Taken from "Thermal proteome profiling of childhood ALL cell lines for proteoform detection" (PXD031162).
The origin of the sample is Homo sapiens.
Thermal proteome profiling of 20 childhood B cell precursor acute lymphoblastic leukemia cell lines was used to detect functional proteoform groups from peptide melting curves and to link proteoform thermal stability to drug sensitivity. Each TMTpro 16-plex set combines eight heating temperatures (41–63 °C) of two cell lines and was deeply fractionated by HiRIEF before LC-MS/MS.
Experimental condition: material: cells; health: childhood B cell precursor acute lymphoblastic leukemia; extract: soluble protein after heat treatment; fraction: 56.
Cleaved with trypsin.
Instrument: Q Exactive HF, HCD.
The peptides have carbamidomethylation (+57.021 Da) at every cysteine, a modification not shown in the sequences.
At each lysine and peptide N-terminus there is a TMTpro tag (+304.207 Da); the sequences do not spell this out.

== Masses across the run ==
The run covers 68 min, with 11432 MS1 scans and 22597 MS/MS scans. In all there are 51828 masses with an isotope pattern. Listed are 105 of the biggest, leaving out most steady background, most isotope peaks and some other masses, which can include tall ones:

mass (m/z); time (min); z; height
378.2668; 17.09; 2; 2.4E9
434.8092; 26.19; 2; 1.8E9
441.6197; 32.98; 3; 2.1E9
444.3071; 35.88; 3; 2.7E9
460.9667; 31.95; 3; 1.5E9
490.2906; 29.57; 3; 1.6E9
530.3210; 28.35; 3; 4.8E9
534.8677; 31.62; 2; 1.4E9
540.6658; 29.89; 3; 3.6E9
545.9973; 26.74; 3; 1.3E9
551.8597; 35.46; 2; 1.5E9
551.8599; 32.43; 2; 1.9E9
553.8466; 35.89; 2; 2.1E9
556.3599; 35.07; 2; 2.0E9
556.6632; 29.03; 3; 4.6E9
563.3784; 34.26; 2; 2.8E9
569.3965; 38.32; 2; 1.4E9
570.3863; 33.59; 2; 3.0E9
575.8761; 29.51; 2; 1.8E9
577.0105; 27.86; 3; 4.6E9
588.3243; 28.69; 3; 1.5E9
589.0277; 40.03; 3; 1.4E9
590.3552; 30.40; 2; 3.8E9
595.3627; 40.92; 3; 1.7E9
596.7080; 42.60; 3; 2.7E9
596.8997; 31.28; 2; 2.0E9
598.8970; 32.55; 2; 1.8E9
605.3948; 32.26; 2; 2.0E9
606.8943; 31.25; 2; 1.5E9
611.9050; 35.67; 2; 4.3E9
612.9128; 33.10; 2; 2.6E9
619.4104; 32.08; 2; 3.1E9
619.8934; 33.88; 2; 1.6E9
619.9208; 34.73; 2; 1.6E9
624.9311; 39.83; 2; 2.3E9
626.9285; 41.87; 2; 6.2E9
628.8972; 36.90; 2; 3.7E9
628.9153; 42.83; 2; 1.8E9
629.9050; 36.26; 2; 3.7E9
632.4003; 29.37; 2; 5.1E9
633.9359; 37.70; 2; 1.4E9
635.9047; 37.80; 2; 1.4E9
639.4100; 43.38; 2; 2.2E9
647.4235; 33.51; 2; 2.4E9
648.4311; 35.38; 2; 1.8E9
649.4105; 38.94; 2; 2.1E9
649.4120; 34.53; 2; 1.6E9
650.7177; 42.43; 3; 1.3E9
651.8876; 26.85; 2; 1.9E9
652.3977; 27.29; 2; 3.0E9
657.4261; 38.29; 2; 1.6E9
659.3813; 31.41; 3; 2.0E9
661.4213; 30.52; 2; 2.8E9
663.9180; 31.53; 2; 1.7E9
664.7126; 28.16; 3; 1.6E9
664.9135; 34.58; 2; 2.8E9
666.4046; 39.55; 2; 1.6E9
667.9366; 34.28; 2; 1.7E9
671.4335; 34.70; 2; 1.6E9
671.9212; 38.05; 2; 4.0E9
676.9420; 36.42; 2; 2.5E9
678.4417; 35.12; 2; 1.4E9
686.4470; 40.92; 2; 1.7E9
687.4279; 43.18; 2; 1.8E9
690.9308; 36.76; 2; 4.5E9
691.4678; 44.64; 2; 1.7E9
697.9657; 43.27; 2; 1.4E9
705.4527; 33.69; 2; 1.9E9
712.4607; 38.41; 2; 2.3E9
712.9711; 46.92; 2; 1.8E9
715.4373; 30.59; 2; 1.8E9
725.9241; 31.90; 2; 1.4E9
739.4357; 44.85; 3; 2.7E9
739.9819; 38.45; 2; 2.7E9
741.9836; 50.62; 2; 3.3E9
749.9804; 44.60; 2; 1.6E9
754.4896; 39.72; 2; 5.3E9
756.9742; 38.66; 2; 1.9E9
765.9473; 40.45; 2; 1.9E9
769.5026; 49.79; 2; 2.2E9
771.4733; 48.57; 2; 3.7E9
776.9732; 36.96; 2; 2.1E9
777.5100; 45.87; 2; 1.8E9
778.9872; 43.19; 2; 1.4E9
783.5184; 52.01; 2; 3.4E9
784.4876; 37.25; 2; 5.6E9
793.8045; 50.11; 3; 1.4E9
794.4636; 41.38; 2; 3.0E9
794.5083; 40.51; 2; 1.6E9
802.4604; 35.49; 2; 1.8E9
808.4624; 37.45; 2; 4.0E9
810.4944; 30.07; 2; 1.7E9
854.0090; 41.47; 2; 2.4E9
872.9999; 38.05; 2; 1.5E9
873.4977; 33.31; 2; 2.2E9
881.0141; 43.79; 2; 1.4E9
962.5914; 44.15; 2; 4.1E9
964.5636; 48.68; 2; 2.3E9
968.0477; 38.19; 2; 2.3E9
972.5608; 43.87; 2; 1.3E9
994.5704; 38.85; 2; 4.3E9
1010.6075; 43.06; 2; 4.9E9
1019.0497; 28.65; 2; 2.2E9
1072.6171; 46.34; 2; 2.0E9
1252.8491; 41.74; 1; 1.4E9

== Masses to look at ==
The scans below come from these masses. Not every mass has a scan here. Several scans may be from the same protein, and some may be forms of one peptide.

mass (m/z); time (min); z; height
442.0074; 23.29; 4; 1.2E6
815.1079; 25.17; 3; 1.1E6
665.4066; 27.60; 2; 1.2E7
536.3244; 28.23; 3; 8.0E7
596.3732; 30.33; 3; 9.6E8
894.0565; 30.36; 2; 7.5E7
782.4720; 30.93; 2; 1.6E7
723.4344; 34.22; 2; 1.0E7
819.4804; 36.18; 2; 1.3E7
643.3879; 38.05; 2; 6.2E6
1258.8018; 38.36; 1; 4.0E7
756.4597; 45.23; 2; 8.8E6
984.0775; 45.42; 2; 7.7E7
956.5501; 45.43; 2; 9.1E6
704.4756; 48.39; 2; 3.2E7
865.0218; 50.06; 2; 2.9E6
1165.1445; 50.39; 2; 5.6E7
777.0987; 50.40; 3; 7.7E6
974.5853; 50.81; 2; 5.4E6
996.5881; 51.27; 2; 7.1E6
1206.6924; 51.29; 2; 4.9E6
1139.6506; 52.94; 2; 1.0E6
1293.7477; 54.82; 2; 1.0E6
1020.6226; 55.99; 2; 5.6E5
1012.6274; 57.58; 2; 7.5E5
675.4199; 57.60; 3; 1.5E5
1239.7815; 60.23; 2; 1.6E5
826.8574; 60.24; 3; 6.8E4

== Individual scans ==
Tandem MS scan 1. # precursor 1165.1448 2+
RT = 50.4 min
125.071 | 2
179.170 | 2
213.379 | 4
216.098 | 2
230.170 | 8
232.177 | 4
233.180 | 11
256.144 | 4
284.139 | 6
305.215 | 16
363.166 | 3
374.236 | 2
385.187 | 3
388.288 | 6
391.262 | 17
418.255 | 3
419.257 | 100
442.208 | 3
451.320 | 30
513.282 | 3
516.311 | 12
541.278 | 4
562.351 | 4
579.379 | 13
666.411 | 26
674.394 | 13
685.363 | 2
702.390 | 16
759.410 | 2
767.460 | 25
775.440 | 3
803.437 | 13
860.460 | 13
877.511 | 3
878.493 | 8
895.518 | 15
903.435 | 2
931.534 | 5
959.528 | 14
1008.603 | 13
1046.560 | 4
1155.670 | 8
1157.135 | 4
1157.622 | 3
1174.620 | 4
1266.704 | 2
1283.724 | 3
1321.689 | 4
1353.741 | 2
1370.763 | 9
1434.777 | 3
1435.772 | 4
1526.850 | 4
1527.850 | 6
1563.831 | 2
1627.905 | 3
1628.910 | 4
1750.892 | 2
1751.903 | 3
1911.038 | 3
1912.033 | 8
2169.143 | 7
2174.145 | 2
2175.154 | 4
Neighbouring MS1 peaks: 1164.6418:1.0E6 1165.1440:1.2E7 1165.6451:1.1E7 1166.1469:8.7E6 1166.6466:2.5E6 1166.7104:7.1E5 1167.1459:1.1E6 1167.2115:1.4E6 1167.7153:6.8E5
Sequence: NPWTGVSQFLQTSQK (prob. 0.99)
Source protein: Ethanolamine-phosphate cytidylyltransferase (PCYT2, Q99447)
Marked peaks: int(SQ) at 216.098 | int(PW-CO) at 256.144 | int(PW) at 284.139 | intact tag at 305.215 | int(SQF) at 363.166 | int(PWT) at 385.187 | a1 at 391.262 | b1 at 419.257 | int(PWTG) at 442.208 | y1 at 451.320 | b2 at 516.311 | int(PWTGV) at 541.278 | y2-NH3 at 562.351 | y2 at 579.379 | y3 at 666.411 | a3 at 674.394 | b3-NH3 at 685.363 | b3 at 702.390 | y4 at 767.460 | a4 at 775.440 | b4 at 803.437 | b5 at 860.460 | y5-H2O at 877.511 | y5-NH3 at 878.493 | y5 at 895.518 | a6 at 931.534 | b6 at 959.528 | y6 at 1008.603 | b7 at 1046.560 | y7 at 1155.670 | b8 at 1174.620 | y8-NH3 at 1266.704 | y8 at 1283.724 | b9 at 1321.689 | y9-NH3 at 1353.741 | y9 at 1370.763 | b10 at 1434.777 | b10 iso1 at 1435.772 | y11 at 1526.850 | y11 iso1 at 1527.850 | y12 at 1627.905 | y12 iso1 at 1628.910 | y14 at 1911.038

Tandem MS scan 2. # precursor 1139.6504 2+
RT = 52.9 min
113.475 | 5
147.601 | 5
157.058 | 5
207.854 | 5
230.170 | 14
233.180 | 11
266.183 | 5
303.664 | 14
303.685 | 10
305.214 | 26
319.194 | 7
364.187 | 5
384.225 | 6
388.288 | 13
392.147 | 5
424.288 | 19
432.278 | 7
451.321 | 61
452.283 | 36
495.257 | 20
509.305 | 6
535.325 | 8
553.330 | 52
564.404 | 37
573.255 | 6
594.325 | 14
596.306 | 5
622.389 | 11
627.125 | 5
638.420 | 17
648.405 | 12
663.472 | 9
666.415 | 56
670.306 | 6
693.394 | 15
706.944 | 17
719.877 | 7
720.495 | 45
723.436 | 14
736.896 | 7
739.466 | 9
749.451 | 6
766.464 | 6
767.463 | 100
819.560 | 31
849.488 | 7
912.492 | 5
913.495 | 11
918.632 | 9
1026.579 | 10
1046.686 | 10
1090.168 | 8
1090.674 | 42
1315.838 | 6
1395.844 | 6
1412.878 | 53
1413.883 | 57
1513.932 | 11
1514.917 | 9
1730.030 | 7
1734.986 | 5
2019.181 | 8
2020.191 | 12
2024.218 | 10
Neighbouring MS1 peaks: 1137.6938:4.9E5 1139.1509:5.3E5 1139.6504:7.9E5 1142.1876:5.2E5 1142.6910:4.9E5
Sequence: none found

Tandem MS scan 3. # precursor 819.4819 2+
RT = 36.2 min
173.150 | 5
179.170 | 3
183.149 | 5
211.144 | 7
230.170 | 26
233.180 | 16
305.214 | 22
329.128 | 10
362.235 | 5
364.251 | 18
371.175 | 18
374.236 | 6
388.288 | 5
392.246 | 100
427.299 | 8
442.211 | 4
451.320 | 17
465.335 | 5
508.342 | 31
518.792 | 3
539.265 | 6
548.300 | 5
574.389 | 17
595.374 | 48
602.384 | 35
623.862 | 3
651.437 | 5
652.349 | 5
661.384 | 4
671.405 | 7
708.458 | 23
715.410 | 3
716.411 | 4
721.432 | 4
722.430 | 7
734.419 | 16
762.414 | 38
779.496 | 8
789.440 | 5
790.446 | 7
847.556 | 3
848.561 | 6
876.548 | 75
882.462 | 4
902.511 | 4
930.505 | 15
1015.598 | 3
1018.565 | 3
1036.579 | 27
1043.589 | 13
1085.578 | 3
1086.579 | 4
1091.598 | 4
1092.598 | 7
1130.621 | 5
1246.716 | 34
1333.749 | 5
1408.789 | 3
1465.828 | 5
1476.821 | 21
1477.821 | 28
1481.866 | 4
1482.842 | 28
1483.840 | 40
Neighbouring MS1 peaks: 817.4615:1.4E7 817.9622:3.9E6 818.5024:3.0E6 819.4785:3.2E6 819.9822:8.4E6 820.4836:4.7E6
Sequence: SPICPALSGK (prob. 0.99)
Source protein: Isoform 2 of NAD-dependent protein deacylase sirtuin-5, mitochondrial (SIRT5, Q9NXA8-2) (or a close relative)
Marked peaks: int(PI-CO) at 183.149 | int(PI) at 211.144 | intact tag at 305.214 | int(CPA) at 329.128 | a1 at 364.251 | int(PIC) at 371.175 | b1 at 392.246 | int(ICPA) at 442.211 | y1 at 451.320 | y2 at 508.342 | y7++ at 518.792 | int(PICPA) at 539.265 | a3 at 574.389 | y3 at 595.374 | b3 at 602.384 | y9++ at 623.862 | int(PICPAL) at 652.349 | y4 at 708.458 | a4 at 734.419 | b4 at 762.414 | y5 at 779.496 | y6 at 876.548 | a6 at 902.511 | b6 at 930.505 | a7 at 1015.598 | y7-H2O at 1018.565 | y7 at 1036.579 | b7 at 1043.589 | b8 at 1130.621 | y9 at 1246.716

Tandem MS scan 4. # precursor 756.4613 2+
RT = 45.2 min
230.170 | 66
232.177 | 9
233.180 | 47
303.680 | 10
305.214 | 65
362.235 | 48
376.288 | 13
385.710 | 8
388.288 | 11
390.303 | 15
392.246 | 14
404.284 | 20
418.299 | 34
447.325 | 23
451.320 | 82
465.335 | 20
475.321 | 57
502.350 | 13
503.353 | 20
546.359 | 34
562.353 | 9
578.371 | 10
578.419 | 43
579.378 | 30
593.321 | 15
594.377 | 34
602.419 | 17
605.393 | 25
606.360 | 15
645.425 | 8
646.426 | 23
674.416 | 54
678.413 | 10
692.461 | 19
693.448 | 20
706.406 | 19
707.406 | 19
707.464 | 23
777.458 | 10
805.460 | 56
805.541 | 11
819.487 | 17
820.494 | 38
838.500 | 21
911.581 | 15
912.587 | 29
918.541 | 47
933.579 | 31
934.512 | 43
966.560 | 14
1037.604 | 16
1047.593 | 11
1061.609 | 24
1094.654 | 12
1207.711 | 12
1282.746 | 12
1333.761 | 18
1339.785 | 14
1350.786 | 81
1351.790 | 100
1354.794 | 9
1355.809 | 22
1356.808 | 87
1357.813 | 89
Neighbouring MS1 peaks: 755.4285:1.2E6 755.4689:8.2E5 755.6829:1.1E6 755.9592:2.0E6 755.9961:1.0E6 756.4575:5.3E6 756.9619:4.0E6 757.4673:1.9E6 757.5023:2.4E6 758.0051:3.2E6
Sequence: GIAQMLE(me)K (prob. 0.90)
Source protein: Casein kinase II subunit beta (CSNK2B, P67870)
Marked peaks: intact tag at 305.214 | b1 at 362.235 | a2 at 447.325 | y1 at 451.320 | b2 at 475.321 | b3 at 546.359 | y2 at 594.377 | a4 at 646.426 | b4 at 674.416 | y3 at 707.464 | a5 at 777.458 | b5 at 805.460 | y4-H2O at 820.494 | y4 at 838.500 | b6 at 918.541 | y5 at 966.560 | y6 at 1037.604 | b7 at 1061.609

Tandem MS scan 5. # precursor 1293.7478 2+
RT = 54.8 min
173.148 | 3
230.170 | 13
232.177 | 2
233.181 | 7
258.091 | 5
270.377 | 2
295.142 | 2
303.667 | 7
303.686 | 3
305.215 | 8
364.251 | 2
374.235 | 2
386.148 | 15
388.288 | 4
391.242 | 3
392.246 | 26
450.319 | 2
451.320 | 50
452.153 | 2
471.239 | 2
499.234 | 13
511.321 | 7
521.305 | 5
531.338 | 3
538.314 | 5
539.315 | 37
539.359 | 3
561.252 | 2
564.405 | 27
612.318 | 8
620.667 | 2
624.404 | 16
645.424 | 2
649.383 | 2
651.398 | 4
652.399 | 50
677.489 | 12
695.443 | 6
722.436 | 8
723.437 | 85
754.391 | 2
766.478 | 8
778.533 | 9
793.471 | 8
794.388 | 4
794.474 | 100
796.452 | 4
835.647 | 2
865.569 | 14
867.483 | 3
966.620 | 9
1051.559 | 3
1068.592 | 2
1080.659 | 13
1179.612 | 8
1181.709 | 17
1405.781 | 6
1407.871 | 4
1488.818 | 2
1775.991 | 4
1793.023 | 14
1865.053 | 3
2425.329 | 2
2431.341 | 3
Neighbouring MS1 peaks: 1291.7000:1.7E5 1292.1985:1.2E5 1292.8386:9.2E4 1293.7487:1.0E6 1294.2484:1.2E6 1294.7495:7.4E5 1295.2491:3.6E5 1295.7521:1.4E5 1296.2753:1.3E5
Sequence: SFIAAPCQIITNTSTLLK (prob. 0.99)
Source protein: Shugoshin 1 (SGO1, Q5FBB7)
Marked peaks: int(PC) at 258.091 | intact tag at 305.215 | a1 at 364.251 | int(PCQ) at 386.148 | b1 at 392.246 | y1 at 451.320 | int(PCQI) at 499.234 | a2 at 511.321 | b2-H2O at 521.305 | b2 at 539.315 | y2 at 564.405 | int(PCQII) at 612.318 | a3 at 624.404 | b3 at 652.399 | y3 at 677.489 | a4 at 695.443 | b4 at 723.437 | a5 at 766.478 | y4 at 778.533 | b5 at 794.474 | y5 at 865.569 | y6 at 966.620 | b7 at 1051.559 | y7 at 1080.659 | b8 at 1179.612 | y8 at 1181.709 | b10 at 1405.781 | y10 at 1407.871 | b11-H2O at 1488.818 | y13-NH3 at 1775.991 | y13 at 1793.023

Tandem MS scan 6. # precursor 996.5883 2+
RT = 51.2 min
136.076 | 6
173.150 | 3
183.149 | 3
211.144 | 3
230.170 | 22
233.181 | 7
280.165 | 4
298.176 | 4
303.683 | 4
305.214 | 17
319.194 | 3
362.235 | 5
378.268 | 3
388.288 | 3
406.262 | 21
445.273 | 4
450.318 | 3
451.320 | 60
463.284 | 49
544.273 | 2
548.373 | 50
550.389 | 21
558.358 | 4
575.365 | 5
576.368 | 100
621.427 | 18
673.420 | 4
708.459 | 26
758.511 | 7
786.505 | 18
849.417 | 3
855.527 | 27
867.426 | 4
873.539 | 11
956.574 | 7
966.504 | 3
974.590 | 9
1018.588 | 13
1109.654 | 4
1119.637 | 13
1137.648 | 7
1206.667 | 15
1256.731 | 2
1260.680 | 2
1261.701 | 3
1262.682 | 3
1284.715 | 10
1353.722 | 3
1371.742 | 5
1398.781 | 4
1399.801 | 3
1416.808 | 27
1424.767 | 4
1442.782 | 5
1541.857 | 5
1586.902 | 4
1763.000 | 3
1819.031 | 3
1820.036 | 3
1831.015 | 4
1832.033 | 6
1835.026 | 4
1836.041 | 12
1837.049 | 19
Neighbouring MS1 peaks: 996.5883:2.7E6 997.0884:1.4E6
Sequence: TGLPLSTYFSAVK (prob. 0.99)
Source protein: Glycerol kinase 2 (GK2, Q14410) (or a close relative)
Marked peaks: imm(Y) at 136.076 | int(LP-CO) at 183.149 | int(LP) at 211.144 | int(PLS-H2O) at 280.165 | int(PLS) at 298.176 | intact tag at 305.214 | a1 at 378.268 | b1 at 406.262 | b2-H2O at 445.273 | y1 at 451.320 | b2 at 463.284 | a3 at 548.373 | y2 at 550.389 | b3-H2O at 558.358 | b3 at 576.368 | y3 at 621.427 | b4 at 673.420 | y4 at 708.459 | a5 at 758.511 | b5 at 786.505 | y5 at 855.527 | b6 at 873.539 | b7-H2O at 956.574 | b7 at 974.590 | y6 at 1018.588 | a8 at 1109.654 | y7 at 1119.637 | b8 at 1137.648 | y8 at 1206.667 | b9 at 1284.715 | b10 at 1371.742 | y10 at 1416.808 | b11-H2O at 1424.767 | b11 at 1442.782 | b12 at 1541.857 | y12 at 1586.902

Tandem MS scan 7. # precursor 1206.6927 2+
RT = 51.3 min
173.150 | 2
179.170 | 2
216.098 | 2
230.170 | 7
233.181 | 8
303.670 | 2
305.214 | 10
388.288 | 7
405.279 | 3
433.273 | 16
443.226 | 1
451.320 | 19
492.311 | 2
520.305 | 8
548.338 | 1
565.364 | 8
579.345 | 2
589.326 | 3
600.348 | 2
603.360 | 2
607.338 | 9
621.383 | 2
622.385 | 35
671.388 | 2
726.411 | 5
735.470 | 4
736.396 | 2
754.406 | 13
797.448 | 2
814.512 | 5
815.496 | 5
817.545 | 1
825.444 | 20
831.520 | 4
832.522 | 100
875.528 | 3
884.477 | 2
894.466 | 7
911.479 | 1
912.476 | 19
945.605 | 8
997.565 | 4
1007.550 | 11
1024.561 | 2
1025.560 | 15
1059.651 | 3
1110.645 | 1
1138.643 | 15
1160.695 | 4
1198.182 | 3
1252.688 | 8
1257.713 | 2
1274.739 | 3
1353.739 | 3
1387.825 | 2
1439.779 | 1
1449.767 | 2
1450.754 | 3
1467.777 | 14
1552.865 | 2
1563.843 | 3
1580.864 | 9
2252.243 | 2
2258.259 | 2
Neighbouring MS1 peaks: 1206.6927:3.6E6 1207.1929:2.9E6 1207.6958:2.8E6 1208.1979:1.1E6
Sequence: QSSFASLLNTNIPIGNK (prob. 0.99)
Source protein: Ubiquitin carboxyl-terminal hydrolase 34 (USP34, Q70CQ2)
Marked peaks: int(NT) at 216.098 | intact tag at 305.214 | a1 at 405.279 | b1 at 433.273 | int(LNTN) at 443.226 | y1 at 451.320 | a2 at 492.311 | b2 at 520.305 | y2-NH3 at 548.338 | y2 at 565.364 | a3 at 579.345 | b3-H2O at 589.326 | b3 at 607.338 | y3 at 622.385 | a4 at 726.411 | y4 at 735.470 | b4-H2O at 736.396 | b4 at 754.406 | a5 at 797.448 | y5-NH3 at 815.496 | b5 at 825.444 | y5 at 832.522 | a6 at 884.477 | b6-H2O at 894.466 | b6 at 912.476 | y6 at 945.605 | a7 at 997.565 | b7-H2O at 1007.550 | b7 at 1025.560 | y7 at 1059.651 | a8 at 1110.645 | b8 at 1138.643 | y8 at 1160.695 | precursor-NH3++ at 1198.182 | b9 at 1252.688 | y9-NH3 at 1257.713 | y9 at 1274.739 | b10 at 1353.739 | y10 at 1387.825 | a11 at 1439.779 | b11-H2O at 1449.767 | b11-NH3 at 1450.754 | b11 at 1467.777 | a12 at 1552.865 | b12-NH3 at 1563.843 | b12 at 1580.864

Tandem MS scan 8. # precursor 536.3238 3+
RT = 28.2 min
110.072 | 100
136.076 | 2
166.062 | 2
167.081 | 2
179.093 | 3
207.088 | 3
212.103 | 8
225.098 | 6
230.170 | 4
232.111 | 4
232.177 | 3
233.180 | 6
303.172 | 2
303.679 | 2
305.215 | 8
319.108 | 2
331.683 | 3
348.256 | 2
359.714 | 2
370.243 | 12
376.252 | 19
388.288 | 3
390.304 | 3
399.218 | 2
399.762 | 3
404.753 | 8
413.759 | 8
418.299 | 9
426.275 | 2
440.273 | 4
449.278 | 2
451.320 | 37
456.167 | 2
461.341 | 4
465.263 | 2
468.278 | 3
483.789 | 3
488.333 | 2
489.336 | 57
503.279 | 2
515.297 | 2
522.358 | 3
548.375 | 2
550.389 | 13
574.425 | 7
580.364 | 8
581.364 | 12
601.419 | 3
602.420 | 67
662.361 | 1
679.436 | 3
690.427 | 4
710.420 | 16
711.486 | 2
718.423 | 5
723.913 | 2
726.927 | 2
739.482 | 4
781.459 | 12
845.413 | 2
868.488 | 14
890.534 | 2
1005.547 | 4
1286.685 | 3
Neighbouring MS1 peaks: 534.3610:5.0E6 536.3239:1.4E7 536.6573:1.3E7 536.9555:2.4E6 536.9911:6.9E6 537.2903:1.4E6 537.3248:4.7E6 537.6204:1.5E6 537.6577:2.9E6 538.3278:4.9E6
Sequence: ALIHSACVK (prob. 0.99)
Source protein: Quinone oxidoreductase (CRYZ, Q08257)
Marked peaks: imm(H) at 110.072 | int(HS-H2O) at 207.088 | int(HS) at 225.098 | intact tag at 305.215 | int(SAC) at 319.108 | a1 at 348.256 | b4++ at 370.243 | b1 at 376.252 | b5-H2O++ at 404.753 | b5++ at 413.759 | b6-H2O++ at 440.273 | b6++ at 449.278 | y1 at 451.320 | int(HSAC) at 456.167 | a2 at 461.341 | b2 at 489.336 | y6++ at 503.279 | y2 at 550.389 | a3 at 574.425 | b3 at 602.420 | y3 at 710.420 | a4 at 711.486 | b4 at 739.482 | y4 at 781.459 | y5 at 868.488 | y6 at 1005.547

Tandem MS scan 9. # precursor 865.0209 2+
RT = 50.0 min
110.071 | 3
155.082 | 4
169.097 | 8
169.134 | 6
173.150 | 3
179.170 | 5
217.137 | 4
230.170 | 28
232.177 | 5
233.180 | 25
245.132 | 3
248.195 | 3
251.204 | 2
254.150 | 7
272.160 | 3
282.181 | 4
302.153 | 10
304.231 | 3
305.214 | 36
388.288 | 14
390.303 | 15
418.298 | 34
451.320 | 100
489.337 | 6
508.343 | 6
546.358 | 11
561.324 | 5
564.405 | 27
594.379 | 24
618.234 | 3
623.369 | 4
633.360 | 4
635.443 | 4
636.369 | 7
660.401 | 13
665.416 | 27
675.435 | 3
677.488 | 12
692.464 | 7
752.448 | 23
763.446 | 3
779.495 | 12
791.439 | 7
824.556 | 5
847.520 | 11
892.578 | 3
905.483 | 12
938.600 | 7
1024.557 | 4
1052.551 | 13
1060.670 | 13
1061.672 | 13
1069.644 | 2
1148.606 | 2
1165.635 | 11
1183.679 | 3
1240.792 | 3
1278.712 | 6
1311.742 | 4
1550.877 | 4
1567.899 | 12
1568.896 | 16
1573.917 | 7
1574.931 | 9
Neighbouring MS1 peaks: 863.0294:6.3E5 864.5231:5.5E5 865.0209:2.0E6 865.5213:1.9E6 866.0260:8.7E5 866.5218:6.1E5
Sequence: IQNMNFLLK (prob. 0.99)
Source protein: Kinectin (KTN1, Q86UP2)
Marked peaks: intact tag at 305.214 | a1 at 390.303 | b1 at 418.298 | y1 at 451.320 | b2 at 546.358 | y2 at 564.405 | b3 at 660.401 | y3 at 677.488 | a4 at 763.446 | b4 at 791.439 | y4 at 824.556 | b5 at 905.483 | y5 at 938.600 | a6 at 1024.557 | b6 at 1052.551 | y6 at 1069.644 | b7-NH3 at 1148.606 | b7 at 1165.635 | y7 at 1183.679 | b8 at 1278.712 | y8 at 1311.742

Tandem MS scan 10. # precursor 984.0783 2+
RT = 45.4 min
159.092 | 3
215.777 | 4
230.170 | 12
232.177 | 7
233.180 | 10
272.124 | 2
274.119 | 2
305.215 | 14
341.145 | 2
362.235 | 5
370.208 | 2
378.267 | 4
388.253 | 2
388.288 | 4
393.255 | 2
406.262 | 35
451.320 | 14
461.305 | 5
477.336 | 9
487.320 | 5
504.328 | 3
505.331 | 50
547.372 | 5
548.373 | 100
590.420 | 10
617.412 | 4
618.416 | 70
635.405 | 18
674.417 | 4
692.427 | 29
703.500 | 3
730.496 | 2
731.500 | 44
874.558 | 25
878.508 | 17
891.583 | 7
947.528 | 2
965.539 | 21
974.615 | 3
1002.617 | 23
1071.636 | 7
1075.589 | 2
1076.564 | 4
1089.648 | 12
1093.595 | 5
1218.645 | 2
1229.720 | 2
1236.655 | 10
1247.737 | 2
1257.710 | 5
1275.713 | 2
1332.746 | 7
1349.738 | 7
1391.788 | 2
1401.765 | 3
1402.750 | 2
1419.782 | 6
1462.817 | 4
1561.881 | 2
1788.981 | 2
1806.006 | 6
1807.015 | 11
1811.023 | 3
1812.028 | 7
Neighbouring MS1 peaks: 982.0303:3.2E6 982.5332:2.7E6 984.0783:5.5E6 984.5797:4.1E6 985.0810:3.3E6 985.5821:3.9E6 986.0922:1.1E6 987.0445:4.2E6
Sequence: TVIIE(me)QSWGSPK (prob. 0.90)
Source protein: 60 kDa heat shock protein, mitochondrial (HSPD1, P10809)
Marked peaks: imm(W) at 159.092 | int(E(me)Q) at 272.124 | int(SW) at 274.119 | intact tag at 305.215 | a1 at 378.267 | b1 at 406.262 | y1 at 451.320 | a2 at 477.336 | b2-H2O at 487.320 | b2 at 505.331 | y2 at 548.373 | a3 at 590.420 | b3 at 618.416 | y3 at 635.405 | y4-H2O at 674.417 | y4 at 692.427 | a4 at 703.500 | b4 at 731.500 | b5 at 874.558 | y5 at 878.508 | y6-H2O at 947.528 | y6 at 965.539 | a6 at 974.615 | b6 at 1002.617 | b7-H2O at 1071.636 | y7-H2O at 1075.589 | y7-NH3 at 1076.564 | b7 at 1089.648 | y7 at 1093.595 | y8-H2O at 1218.645 | y8 at 1236.655 | b8-H2O at 1257.710 | b9 at 1332.746 | y9 at 1349.738 | a10 at 1391.788 | b10-H2O at 1401.765 | b10-NH3 at 1402.750 | b10 at 1419.782 | y10 at 1462.817 | y11 at 1561.881

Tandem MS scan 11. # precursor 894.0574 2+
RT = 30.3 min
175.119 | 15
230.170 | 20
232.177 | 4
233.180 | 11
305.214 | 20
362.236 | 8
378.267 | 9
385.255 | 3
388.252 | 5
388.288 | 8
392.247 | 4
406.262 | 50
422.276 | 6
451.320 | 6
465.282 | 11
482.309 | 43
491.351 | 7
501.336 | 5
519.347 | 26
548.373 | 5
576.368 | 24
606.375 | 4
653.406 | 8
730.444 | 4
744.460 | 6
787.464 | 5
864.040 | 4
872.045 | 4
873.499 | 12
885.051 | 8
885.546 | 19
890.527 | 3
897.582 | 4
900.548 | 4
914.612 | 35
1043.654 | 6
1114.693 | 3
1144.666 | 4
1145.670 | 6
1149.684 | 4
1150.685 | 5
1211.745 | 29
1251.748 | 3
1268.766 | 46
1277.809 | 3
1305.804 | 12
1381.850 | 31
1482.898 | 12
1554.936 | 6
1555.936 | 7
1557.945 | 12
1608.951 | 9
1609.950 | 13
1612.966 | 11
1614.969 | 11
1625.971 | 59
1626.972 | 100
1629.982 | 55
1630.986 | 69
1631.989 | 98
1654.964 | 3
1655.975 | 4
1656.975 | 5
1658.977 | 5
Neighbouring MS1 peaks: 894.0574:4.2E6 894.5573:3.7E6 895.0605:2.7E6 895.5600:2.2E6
Sequence: TLGPAEKPPLR (prob. 0.99)
Source protein: CapZ-interacting protein (RCSD1, Q6JBY9)
Marked peaks: y1 at 175.119 | intact tag at 305.214 | a1 at 378.267 | y3 at 385.255 | b1 at 406.262 | y4-NH3 at 465.282 | y4 at 482.309 | a2 at 491.351 | b2-H2O at 501.336 | b2 at 519.347 | a3 at 548.373 | b3 at 576.368 | y8++ at 606.375 | b7++ at 653.406 | int(PAEK) at 730.444 | b5 at 744.460 | b6 at 873.499 | precursor-H2O++ at 885.051 | precursor-NH3++ at 885.546 | y5-NH3 at 897.582 | y5 at 914.612 | y6 at 1043.654 | y7 at 1114.693 | y8 at 1211.745 | y9-NH3 at 1251.748 | y9 at 1268.766 | a7 at 1277.809 | b7 at 1305.804 | y10 at 1381.850

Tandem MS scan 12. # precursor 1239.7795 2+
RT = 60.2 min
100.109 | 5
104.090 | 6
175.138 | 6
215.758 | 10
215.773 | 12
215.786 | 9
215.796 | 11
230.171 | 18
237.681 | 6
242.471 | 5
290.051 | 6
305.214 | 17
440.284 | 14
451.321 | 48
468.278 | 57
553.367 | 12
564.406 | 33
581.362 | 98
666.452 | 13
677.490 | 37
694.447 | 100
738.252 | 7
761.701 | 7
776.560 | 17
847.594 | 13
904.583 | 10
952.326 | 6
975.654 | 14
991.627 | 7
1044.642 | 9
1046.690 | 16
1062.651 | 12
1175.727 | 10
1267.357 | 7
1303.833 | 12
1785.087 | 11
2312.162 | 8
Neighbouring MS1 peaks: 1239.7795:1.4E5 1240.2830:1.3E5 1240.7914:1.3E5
Sequence: YLLPLSALGTVAGAAVLLK (prob. 0.99)
Source protein: Retinol dehydrogenase 13 (RDH13, Q8NBN7)
Marked peaks: intact tag at 305.214 | a1 at 440.284 | y1 at 451.321 | b1 at 468.278 | a2 at 553.367 | y2 at 564.406 | b2 at 581.362 | a3 at 666.452 | y3 at 677.490 | b3 at 694.447 | y4 at 776.560 | y5 at 847.594 | b5 at 904.583 | y7 at 975.654 | b7-H2O at 1044.642 | y8 at 1046.690 | b7 at 1062.651 | b8 at 1175.727 | y11 at 1303.833

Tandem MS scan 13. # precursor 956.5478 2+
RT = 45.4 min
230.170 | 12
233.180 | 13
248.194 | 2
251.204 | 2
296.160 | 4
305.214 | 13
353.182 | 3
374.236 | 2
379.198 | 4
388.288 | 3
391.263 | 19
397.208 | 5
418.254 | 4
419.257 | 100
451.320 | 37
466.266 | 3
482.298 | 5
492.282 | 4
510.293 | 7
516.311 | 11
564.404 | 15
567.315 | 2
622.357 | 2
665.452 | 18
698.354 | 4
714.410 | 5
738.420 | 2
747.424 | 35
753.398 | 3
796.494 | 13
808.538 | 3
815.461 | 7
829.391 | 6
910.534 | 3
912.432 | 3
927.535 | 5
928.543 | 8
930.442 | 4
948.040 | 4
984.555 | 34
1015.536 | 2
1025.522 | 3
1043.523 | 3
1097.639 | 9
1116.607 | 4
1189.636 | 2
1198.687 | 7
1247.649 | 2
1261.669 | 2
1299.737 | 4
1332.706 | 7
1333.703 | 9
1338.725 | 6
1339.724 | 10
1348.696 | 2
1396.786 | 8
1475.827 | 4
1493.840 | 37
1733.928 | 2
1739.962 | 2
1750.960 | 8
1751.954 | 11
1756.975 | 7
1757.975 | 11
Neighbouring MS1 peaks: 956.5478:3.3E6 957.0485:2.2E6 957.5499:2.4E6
Sequence: NPPTTIGMMTLK (prob. 0.99)
Source protein: Telomeric repeat-binding factor 2 (TERF2, Q15554)
Marked peaks: int(PPT) at 296.160 | intact tag at 305.214 | a1 at 391.263 | int(PPTT) at 397.208 | b1 at 419.257 | y1 at 451.320 | int(PPTTI) at 510.293 | b2 at 516.311 | y2 at 564.404 | int(PPTTIG) at 567.315 | y3 at 665.452 | b4 at 714.410 | y11-H2O++ at 738.420 | y11++ at 747.424 | y4 at 796.494 | b5 at 815.461 | b6-H2O at 910.534 | y5 at 927.535 | b6 at 928.543 | precursor-NH3++ at 948.040 | y6 at 984.555 | y7 at 1097.639 | b8 at 1116.607 | y8 at 1198.687 | b9 at 1247.649 | y9 at 1299.737 | b10 at 1348.696 | y10 at 1396.786 | y11-H2O at 1475.827 | y11 at 1493.840

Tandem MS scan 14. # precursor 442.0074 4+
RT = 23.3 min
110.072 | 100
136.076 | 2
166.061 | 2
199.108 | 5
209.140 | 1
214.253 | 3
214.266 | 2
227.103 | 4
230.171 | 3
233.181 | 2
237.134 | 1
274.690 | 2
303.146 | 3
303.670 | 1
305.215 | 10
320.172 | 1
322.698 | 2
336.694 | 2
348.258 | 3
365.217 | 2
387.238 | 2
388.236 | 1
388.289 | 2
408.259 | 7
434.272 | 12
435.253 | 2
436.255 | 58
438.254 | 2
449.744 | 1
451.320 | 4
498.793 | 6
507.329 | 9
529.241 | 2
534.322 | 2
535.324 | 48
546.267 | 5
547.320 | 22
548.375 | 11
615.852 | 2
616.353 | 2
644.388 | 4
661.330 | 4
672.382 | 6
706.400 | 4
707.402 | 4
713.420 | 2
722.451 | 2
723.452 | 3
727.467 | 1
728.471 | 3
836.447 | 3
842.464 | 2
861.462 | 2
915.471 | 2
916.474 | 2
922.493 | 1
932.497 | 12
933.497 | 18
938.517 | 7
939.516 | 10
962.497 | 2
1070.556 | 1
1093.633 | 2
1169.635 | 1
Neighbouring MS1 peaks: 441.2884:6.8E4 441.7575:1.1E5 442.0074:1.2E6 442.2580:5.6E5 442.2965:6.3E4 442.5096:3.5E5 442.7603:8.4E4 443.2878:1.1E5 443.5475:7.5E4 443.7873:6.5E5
Sequence: MVHPEYRPK (prob. 0.99)
Source protein: Casein kinase II subunit beta (CSNK2B, P67870)
Marked peaks: imm(H) at 110.072 | imm(Y) at 136.076 | int(PE-CO) at 199.108 | int(VH-CO) at 209.140 | int(PE) at 227.103 | int(VH) at 237.134 | y2++ at 274.690 | intact tag at 305.215 | int(YR) at 320.172 | b3++ at 336.694 | y6+++ at 365.217 | a1 at 408.259 | y4++ at 434.272 | b1 at 436.255 | b5++ at 449.744 | y1 at 451.320 | y5++ at 498.793 | a2 at 507.329 | b2 at 535.324 | int(PEYR) at 546.267 | y6++ at 547.320 | y2 at 548.375 | y7++ at 615.852 | y7++ iso1 at 616.353 | a3 at 644.388 | b3 at 672.382 | y6 at 1093.633

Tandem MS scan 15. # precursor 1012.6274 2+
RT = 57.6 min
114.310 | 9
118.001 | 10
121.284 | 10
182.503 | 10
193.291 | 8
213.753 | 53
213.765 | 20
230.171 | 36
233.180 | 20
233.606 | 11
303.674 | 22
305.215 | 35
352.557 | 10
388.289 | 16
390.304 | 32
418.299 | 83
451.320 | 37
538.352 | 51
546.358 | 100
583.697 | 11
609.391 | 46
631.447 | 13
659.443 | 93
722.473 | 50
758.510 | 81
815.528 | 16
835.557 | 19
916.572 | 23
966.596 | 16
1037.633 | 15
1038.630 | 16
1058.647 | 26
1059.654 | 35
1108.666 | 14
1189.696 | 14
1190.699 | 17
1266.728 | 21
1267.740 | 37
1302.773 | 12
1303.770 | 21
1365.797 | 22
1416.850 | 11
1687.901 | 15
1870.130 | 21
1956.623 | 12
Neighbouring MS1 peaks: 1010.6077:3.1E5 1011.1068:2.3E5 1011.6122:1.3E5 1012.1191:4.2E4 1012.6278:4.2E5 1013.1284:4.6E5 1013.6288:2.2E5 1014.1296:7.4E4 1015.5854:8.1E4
Sequence: LQLVGTAAMLLASK (prob. 0.99)
Source protein: Cyclin-A2 (CCNA2, P20248) (or a close relative)
Marked peaks: intact tag at 305.215 | a1 at 390.304 | b1 at 418.299 | y1 at 451.320 | y2 at 538.352 | b2 at 546.358 | y3 at 609.391 | a3 at 631.447 | b3 at 659.443 | y4 at 722.473 | b4 at 758.510 | b5 at 815.528 | y5 at 835.557 | b6 at 916.572 | y6 at 966.596 | y7 at 1037.633 | y7 iso1 at 1038.630 | b8 at 1058.647 | y8 at 1108.666 | b9 at 1189.696 | b9 iso1 at 1190.699 | y10 at 1266.728 | b10 at 1302.773 | y11 at 1365.797

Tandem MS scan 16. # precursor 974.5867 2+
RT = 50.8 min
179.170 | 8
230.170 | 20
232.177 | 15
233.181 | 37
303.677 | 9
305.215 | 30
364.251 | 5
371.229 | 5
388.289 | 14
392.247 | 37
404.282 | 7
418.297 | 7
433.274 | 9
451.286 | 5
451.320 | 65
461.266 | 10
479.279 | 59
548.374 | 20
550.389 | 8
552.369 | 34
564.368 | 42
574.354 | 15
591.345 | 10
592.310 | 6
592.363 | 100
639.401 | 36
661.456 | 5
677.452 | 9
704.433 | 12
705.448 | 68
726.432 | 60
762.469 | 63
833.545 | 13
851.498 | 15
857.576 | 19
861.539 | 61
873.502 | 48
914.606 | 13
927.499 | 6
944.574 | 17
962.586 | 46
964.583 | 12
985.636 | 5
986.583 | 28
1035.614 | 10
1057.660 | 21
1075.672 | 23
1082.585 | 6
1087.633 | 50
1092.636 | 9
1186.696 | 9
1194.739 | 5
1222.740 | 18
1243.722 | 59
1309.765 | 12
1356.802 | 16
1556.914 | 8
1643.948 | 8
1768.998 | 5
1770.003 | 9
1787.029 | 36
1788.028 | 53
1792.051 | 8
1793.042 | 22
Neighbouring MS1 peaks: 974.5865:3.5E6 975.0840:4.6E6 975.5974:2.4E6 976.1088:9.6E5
Sequence: SSIIGVTLFSSTK (prob. 0.99)
Source protein: Quinone oxidoreductase (CRYZ, Q08257)
Marked peaks: intact tag at 305.215 | a1 at 364.251 | int(SIIG) at 371.229 | b1 at 392.247 | a2 at 451.286 | y1 at 451.320 | b2-H2O at 461.266 | b2 at 479.279 | y2 at 552.369 | a3 at 564.368 | b3-H2O at 574.354 | b3 at 592.363 | y3 at 639.401 | a4 at 677.452 | b4 at 705.448 | y4 at 726.432 | b5 at 762.469 | a6 at 833.545 | b6 at 861.539 | y5 at 873.502 | b7-H2O at 944.574 | b7 at 962.586 | y6 at 986.583 | b8-H2O at 1057.660 | b8 at 1075.672 | y7 at 1087.633 | y8 at 1186.696 | a9 at 1194.739 | b9 at 1222.740 | y9 at 1243.722 | b10 at 1309.765 | y10 at 1356.802 | y12 at 1556.914

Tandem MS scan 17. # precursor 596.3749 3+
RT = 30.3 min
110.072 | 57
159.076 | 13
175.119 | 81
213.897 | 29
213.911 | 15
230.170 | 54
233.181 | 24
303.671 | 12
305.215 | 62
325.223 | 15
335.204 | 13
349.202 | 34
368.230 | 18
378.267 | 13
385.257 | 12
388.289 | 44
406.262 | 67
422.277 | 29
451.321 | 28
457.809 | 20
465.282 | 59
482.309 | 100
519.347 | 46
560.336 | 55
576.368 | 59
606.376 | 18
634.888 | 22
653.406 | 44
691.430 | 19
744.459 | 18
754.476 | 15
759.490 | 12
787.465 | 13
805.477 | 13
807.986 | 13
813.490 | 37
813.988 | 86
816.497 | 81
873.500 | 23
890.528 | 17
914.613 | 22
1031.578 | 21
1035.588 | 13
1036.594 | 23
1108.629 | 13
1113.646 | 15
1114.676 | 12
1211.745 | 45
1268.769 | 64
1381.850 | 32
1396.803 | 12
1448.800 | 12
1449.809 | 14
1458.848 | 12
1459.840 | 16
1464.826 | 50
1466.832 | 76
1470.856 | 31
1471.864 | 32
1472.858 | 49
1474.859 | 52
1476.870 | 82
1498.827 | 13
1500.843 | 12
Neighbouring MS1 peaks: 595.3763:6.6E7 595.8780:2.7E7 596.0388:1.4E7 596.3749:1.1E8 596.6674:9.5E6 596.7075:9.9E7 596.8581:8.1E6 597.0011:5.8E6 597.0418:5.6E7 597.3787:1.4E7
Same neutral mass as scan 11, at another charge and at about the same time. Recurring here: scan 11's y1, y3, y4, y5, y8, y8++, y9 and y10.
Sequence: TLGPAEKPPLR (prob. 0.99)
Source protein: CapZ-interacting protein (RCSD1, Q6JBY9)
Marked peaks: y1 at 175.119 | intact tag at 305.215 | y3-NH3 at 368.230 | a1 at 378.267 | y3 at 385.257 | b1 at 406.262 | y5++ at 457.809 | y4-NH3 at 465.282 | y4 at 482.309 | b2 at 519.347 | b3 at 576.368 | y8++ at 606.376 | y9++ at 634.888 | b7++ at 653.406 | y10++ at 691.430 | b5 at 744.459 | b6 at 873.500 | y5 at 914.613 | y8 at 1211.745 | y9 at 1268.769 | y10 at 1381.850

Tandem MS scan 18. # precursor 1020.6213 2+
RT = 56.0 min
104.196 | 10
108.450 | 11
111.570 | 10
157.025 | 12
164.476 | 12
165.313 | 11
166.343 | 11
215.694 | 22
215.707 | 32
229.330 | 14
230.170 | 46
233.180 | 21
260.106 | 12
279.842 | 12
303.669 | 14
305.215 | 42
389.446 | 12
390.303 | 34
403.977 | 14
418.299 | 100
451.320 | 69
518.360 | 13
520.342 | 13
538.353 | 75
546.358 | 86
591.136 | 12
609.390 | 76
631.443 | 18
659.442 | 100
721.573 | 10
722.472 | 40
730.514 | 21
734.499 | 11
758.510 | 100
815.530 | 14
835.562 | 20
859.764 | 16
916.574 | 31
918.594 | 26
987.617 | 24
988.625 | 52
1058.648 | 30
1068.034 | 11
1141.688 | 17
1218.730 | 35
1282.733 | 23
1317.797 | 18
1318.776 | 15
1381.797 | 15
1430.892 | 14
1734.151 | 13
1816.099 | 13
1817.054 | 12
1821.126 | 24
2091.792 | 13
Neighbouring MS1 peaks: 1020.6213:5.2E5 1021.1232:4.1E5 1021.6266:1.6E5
Compared with scan 15, the neutral mass is about 15.99 Da heavier. Shared peaks include scan 15's b5, b6, b8, y1, y2, y3, y4 and y5. Shifted by that mass: scan 15's b10 to 1318.776, y10 to 1282.733, y11 to 1381.797.
Sequence: LQLVGTAAM(ox)LLASK (prob. 0.99)
Source protein: Cyclin-A2 (CCNA2, P20248) (or a close relative)
Marked peaks: intact tag at 305.215 | a1 at 390.303 | b1 at 418.299 | y1 at 451.320 | a2 at 518.360 | y2-H2O at 520.342 | y2 at 538.353 | b2 at 546.358 | y3 at 609.390 | a3 at 631.443 | b3 at 659.442 | y4 at 722.472 | a4 at 730.514 | b4 at 758.510 | b5 at 815.530 | y5 at 835.562 | b6 at 916.574 | y6-CH4SO at 918.594 | b7 at 987.617 | precursor-CH4SO++ at 988.625 | b8 at 1058.648 | b9-CH4SO at 1141.688 | y10 at 1282.733 | b10 at 1318.776 | y11 at 1381.797 | y12-CH4SO at 1430.892

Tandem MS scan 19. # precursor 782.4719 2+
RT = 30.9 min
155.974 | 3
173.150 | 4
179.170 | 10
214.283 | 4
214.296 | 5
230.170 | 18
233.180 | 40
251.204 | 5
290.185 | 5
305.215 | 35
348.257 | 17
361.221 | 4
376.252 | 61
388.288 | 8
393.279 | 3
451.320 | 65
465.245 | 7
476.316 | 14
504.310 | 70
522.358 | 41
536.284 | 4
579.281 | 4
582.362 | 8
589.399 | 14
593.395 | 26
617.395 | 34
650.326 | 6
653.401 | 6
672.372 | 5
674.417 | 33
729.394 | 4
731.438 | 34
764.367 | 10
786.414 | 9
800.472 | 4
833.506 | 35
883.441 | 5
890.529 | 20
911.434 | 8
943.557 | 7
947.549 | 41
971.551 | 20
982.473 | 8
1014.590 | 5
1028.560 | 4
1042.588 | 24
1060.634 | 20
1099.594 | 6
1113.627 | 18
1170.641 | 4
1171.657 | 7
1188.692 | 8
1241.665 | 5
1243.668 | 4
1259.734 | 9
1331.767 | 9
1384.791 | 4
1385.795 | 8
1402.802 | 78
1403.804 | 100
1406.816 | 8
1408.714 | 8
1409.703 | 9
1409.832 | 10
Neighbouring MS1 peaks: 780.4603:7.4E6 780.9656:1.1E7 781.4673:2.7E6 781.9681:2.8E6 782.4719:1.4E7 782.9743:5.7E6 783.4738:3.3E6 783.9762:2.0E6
Sequence: AQLGGPE(me)AAK (prob. 0.90)
Source protein: Heat shock protein beta-1 (HSPB1, P04792)
Marked peaks: intact tag at 305.215 | a1 at 348.257 | b1 at 376.252 | y1 at 451.320 | a2 at 476.316 | b2 at 504.310 | y2 at 522.358 | a3 at 589.399 | y3 at 593.395 | b3 at 617.395 | b4 at 674.417 | b5 at 731.438 | y5 at 833.506 | y6 at 890.529 | a7 at 943.557 | y7 at 947.549 | b7 at 971.551 | a8 at 1014.590 | b8 at 1042.588 | y8 at 1060.634 | b9 at 1113.627 | y9-NH3 at 1171.657 | y9 at 1188.692

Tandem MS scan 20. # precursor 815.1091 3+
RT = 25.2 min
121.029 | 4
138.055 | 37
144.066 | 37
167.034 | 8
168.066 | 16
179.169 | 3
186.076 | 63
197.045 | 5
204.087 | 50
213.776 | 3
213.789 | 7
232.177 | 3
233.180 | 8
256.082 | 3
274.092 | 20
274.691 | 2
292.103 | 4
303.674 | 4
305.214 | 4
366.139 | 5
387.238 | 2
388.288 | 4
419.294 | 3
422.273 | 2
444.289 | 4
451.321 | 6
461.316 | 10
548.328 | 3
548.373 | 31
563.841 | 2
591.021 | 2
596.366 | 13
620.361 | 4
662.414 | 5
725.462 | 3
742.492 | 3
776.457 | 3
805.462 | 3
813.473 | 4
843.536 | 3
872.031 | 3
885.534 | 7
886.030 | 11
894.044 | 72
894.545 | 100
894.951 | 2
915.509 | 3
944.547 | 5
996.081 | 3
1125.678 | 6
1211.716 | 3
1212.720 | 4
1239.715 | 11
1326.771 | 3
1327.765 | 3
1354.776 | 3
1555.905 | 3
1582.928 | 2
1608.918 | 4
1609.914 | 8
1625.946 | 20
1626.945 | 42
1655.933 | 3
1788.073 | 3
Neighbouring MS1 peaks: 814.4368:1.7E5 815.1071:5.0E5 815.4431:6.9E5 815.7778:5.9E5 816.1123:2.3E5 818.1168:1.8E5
Sequence: RPAIT(O-HexNAc1Hex1NeuAc1)PANNPK (prob. 0.90)
Source protein: Neuroligin-4, X-linked (NLGN4X, Q8N0W4) (or a close relative)
Marked peaks: oxonium HexNAc fragment at 138.055 | oxonium HexNAc fragment at 144.066 | oxonium HexNAc-2H2O at 168.066 | oxonium HexNAc-H2O at 186.076 | oxonium HexNAc at 204.087 | oxonium NeuAc-H2O at 274.092 | y2++ at 274.691 | oxonium NeuAc at 292.103 | intact tag at 305.214 | oxonium HexHexNAc at 366.139 | b5++ at 422.273 | y1 at 451.321 | b1 at 461.316 | y2 at 548.373 | Y0+++ at 596.366 | b9++ at 620.361 | y3 at 662.414 | b4-NH3 at 725.462 | b4 at 742.492 | y4 at 776.457 | b5 at 843.536 | Y0++ at 894.044 | Y0++ iso1 at 894.545 | y6 at 944.547 | b8 at 1125.678 | y9-H2O at 1211.716 | y9-H2O iso1 at 1212.720 | b9 at 1239.715 | y10 at 1326.771 | y10 iso1 at 1327.765

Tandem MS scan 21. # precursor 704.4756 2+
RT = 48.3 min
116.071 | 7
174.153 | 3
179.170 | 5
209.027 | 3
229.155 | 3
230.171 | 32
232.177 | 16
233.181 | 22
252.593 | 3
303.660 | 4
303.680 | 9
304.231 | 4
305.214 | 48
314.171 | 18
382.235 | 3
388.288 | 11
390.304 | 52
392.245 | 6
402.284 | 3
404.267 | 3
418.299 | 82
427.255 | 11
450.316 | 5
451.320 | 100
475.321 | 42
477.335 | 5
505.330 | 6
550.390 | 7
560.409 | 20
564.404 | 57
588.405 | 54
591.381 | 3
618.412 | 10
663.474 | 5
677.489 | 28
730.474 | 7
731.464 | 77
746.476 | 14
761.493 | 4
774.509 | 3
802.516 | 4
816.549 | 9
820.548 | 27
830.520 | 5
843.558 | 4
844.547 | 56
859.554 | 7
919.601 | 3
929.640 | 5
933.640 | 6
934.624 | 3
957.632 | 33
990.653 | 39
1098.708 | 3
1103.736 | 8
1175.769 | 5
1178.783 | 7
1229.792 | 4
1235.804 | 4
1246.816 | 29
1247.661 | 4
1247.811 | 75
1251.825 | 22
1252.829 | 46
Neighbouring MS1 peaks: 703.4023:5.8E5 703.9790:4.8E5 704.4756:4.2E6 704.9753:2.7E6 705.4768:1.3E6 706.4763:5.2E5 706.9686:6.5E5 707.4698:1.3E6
Sequence: IGIE(me)IIK (prob. 0.90)
Source protein: 60 kDa heat shock protein, mitochondrial (HSPD1, P10809)
Marked peaks: intact tag at 305.214 | int(GIE(me)) at 314.171 | a1 at 390.304 | b1 at 418.299 | int(GIE(me)I) at 427.255 | y1 at 451.320 | b2 at 475.321 | a3 at 560.409 | y2 at 564.404 | b3 at 588.405 | y3 at 677.489 | b4 at 731.464 | a5 at 816.549 | y4 at 820.548 | b5 at 844.547 | a6 at 929.640 | y5 at 933.640 | b6 at 957.632 | y6 at 990.653

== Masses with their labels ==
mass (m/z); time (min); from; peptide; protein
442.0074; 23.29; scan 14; MVHPEYRPK; CSNK2B
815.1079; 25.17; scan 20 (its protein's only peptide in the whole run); RPAIT(O-HexNAc1Hex1NeuAc1)PANNPK; NLGN4X (or a close relative) (rests on one peptide)
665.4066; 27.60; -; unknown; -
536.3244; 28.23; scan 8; ALIHSACVK; CRYZ
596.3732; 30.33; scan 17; TLGPAEKPPLR; RCSD1
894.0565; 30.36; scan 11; TLGPAEKPPLR; RCSD1
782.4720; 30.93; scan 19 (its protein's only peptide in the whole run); AQLGGPE(me)AAK; HSPB1 (rests on one peptide)
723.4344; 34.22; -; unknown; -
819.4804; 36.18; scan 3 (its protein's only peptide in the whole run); SPICPALSGK; SIRT5 (or a close relative) (rests on one peptide)
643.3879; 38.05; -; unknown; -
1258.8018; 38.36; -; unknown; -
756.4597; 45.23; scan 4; GIAQMLE(me)K; CSNK2B
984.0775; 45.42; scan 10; TVIIE(me)QSWGSPK; HSPD1
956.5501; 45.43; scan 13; NPPTTIGMMTLK; TERF2
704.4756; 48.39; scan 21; IGIE(me)IIK; HSPD1
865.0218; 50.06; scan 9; IQNMNFLLK; KTN1
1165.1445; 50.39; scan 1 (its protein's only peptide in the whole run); NPWTGVSQFLQTSQK; PCYT2 (rests on one peptide)
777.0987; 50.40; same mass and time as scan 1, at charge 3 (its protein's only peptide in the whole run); NPWTGVSQFLQTSQK; PCYT2 (rests on one peptide)
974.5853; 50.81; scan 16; SSIIGVTLFSSTK; CRYZ
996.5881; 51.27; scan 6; TGLPLSTYFSAVK; GK2 (or a close relative)
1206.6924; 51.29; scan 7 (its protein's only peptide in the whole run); QSSFASLLNTNIPIGNK; USP34 (rests on one peptide)
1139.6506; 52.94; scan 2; unknown; -
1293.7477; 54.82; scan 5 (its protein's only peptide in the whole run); SFIAAPCQIITNTSTLLK; SGO1 (rests on one peptide)
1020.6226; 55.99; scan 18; LQLVGTAAM(ox)LLASK; CCNA2 (or a close relative)
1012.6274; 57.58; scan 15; LQLVGTAAMLLASK; CCNA2 (or a close relative)
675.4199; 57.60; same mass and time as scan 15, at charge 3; LQLVGTAAMLLASK; CCNA2 (or a close relative)
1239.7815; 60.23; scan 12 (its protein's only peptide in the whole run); YLLPLSALGTVAGAAVLLK; RDH13 (rests on one peptide)
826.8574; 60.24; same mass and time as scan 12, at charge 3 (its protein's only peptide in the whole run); YLLPLSALGTVAGAAVLLK; RDH13 (rests on one peptide)

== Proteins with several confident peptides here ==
- Scans 4 and 14: 2 peptides of Casein kinase II subunit beta (CSNK2B, P67870). These scans cover residues 93-100 and 169-177 of its 215 residues.
- Scans 8 and 16: 2 peptides of Quinone oxidoreductase (CRYZ, Q08257). These scans cover residues 139-147 and 264-276 of its 329 residues.
- Scans 10 and 21: 2 peptides of 60 kDa heat shock protein, mitochondrial (HSPD1, P10809). These scans cover residues 61-72 and 463-469 of its 573 residues.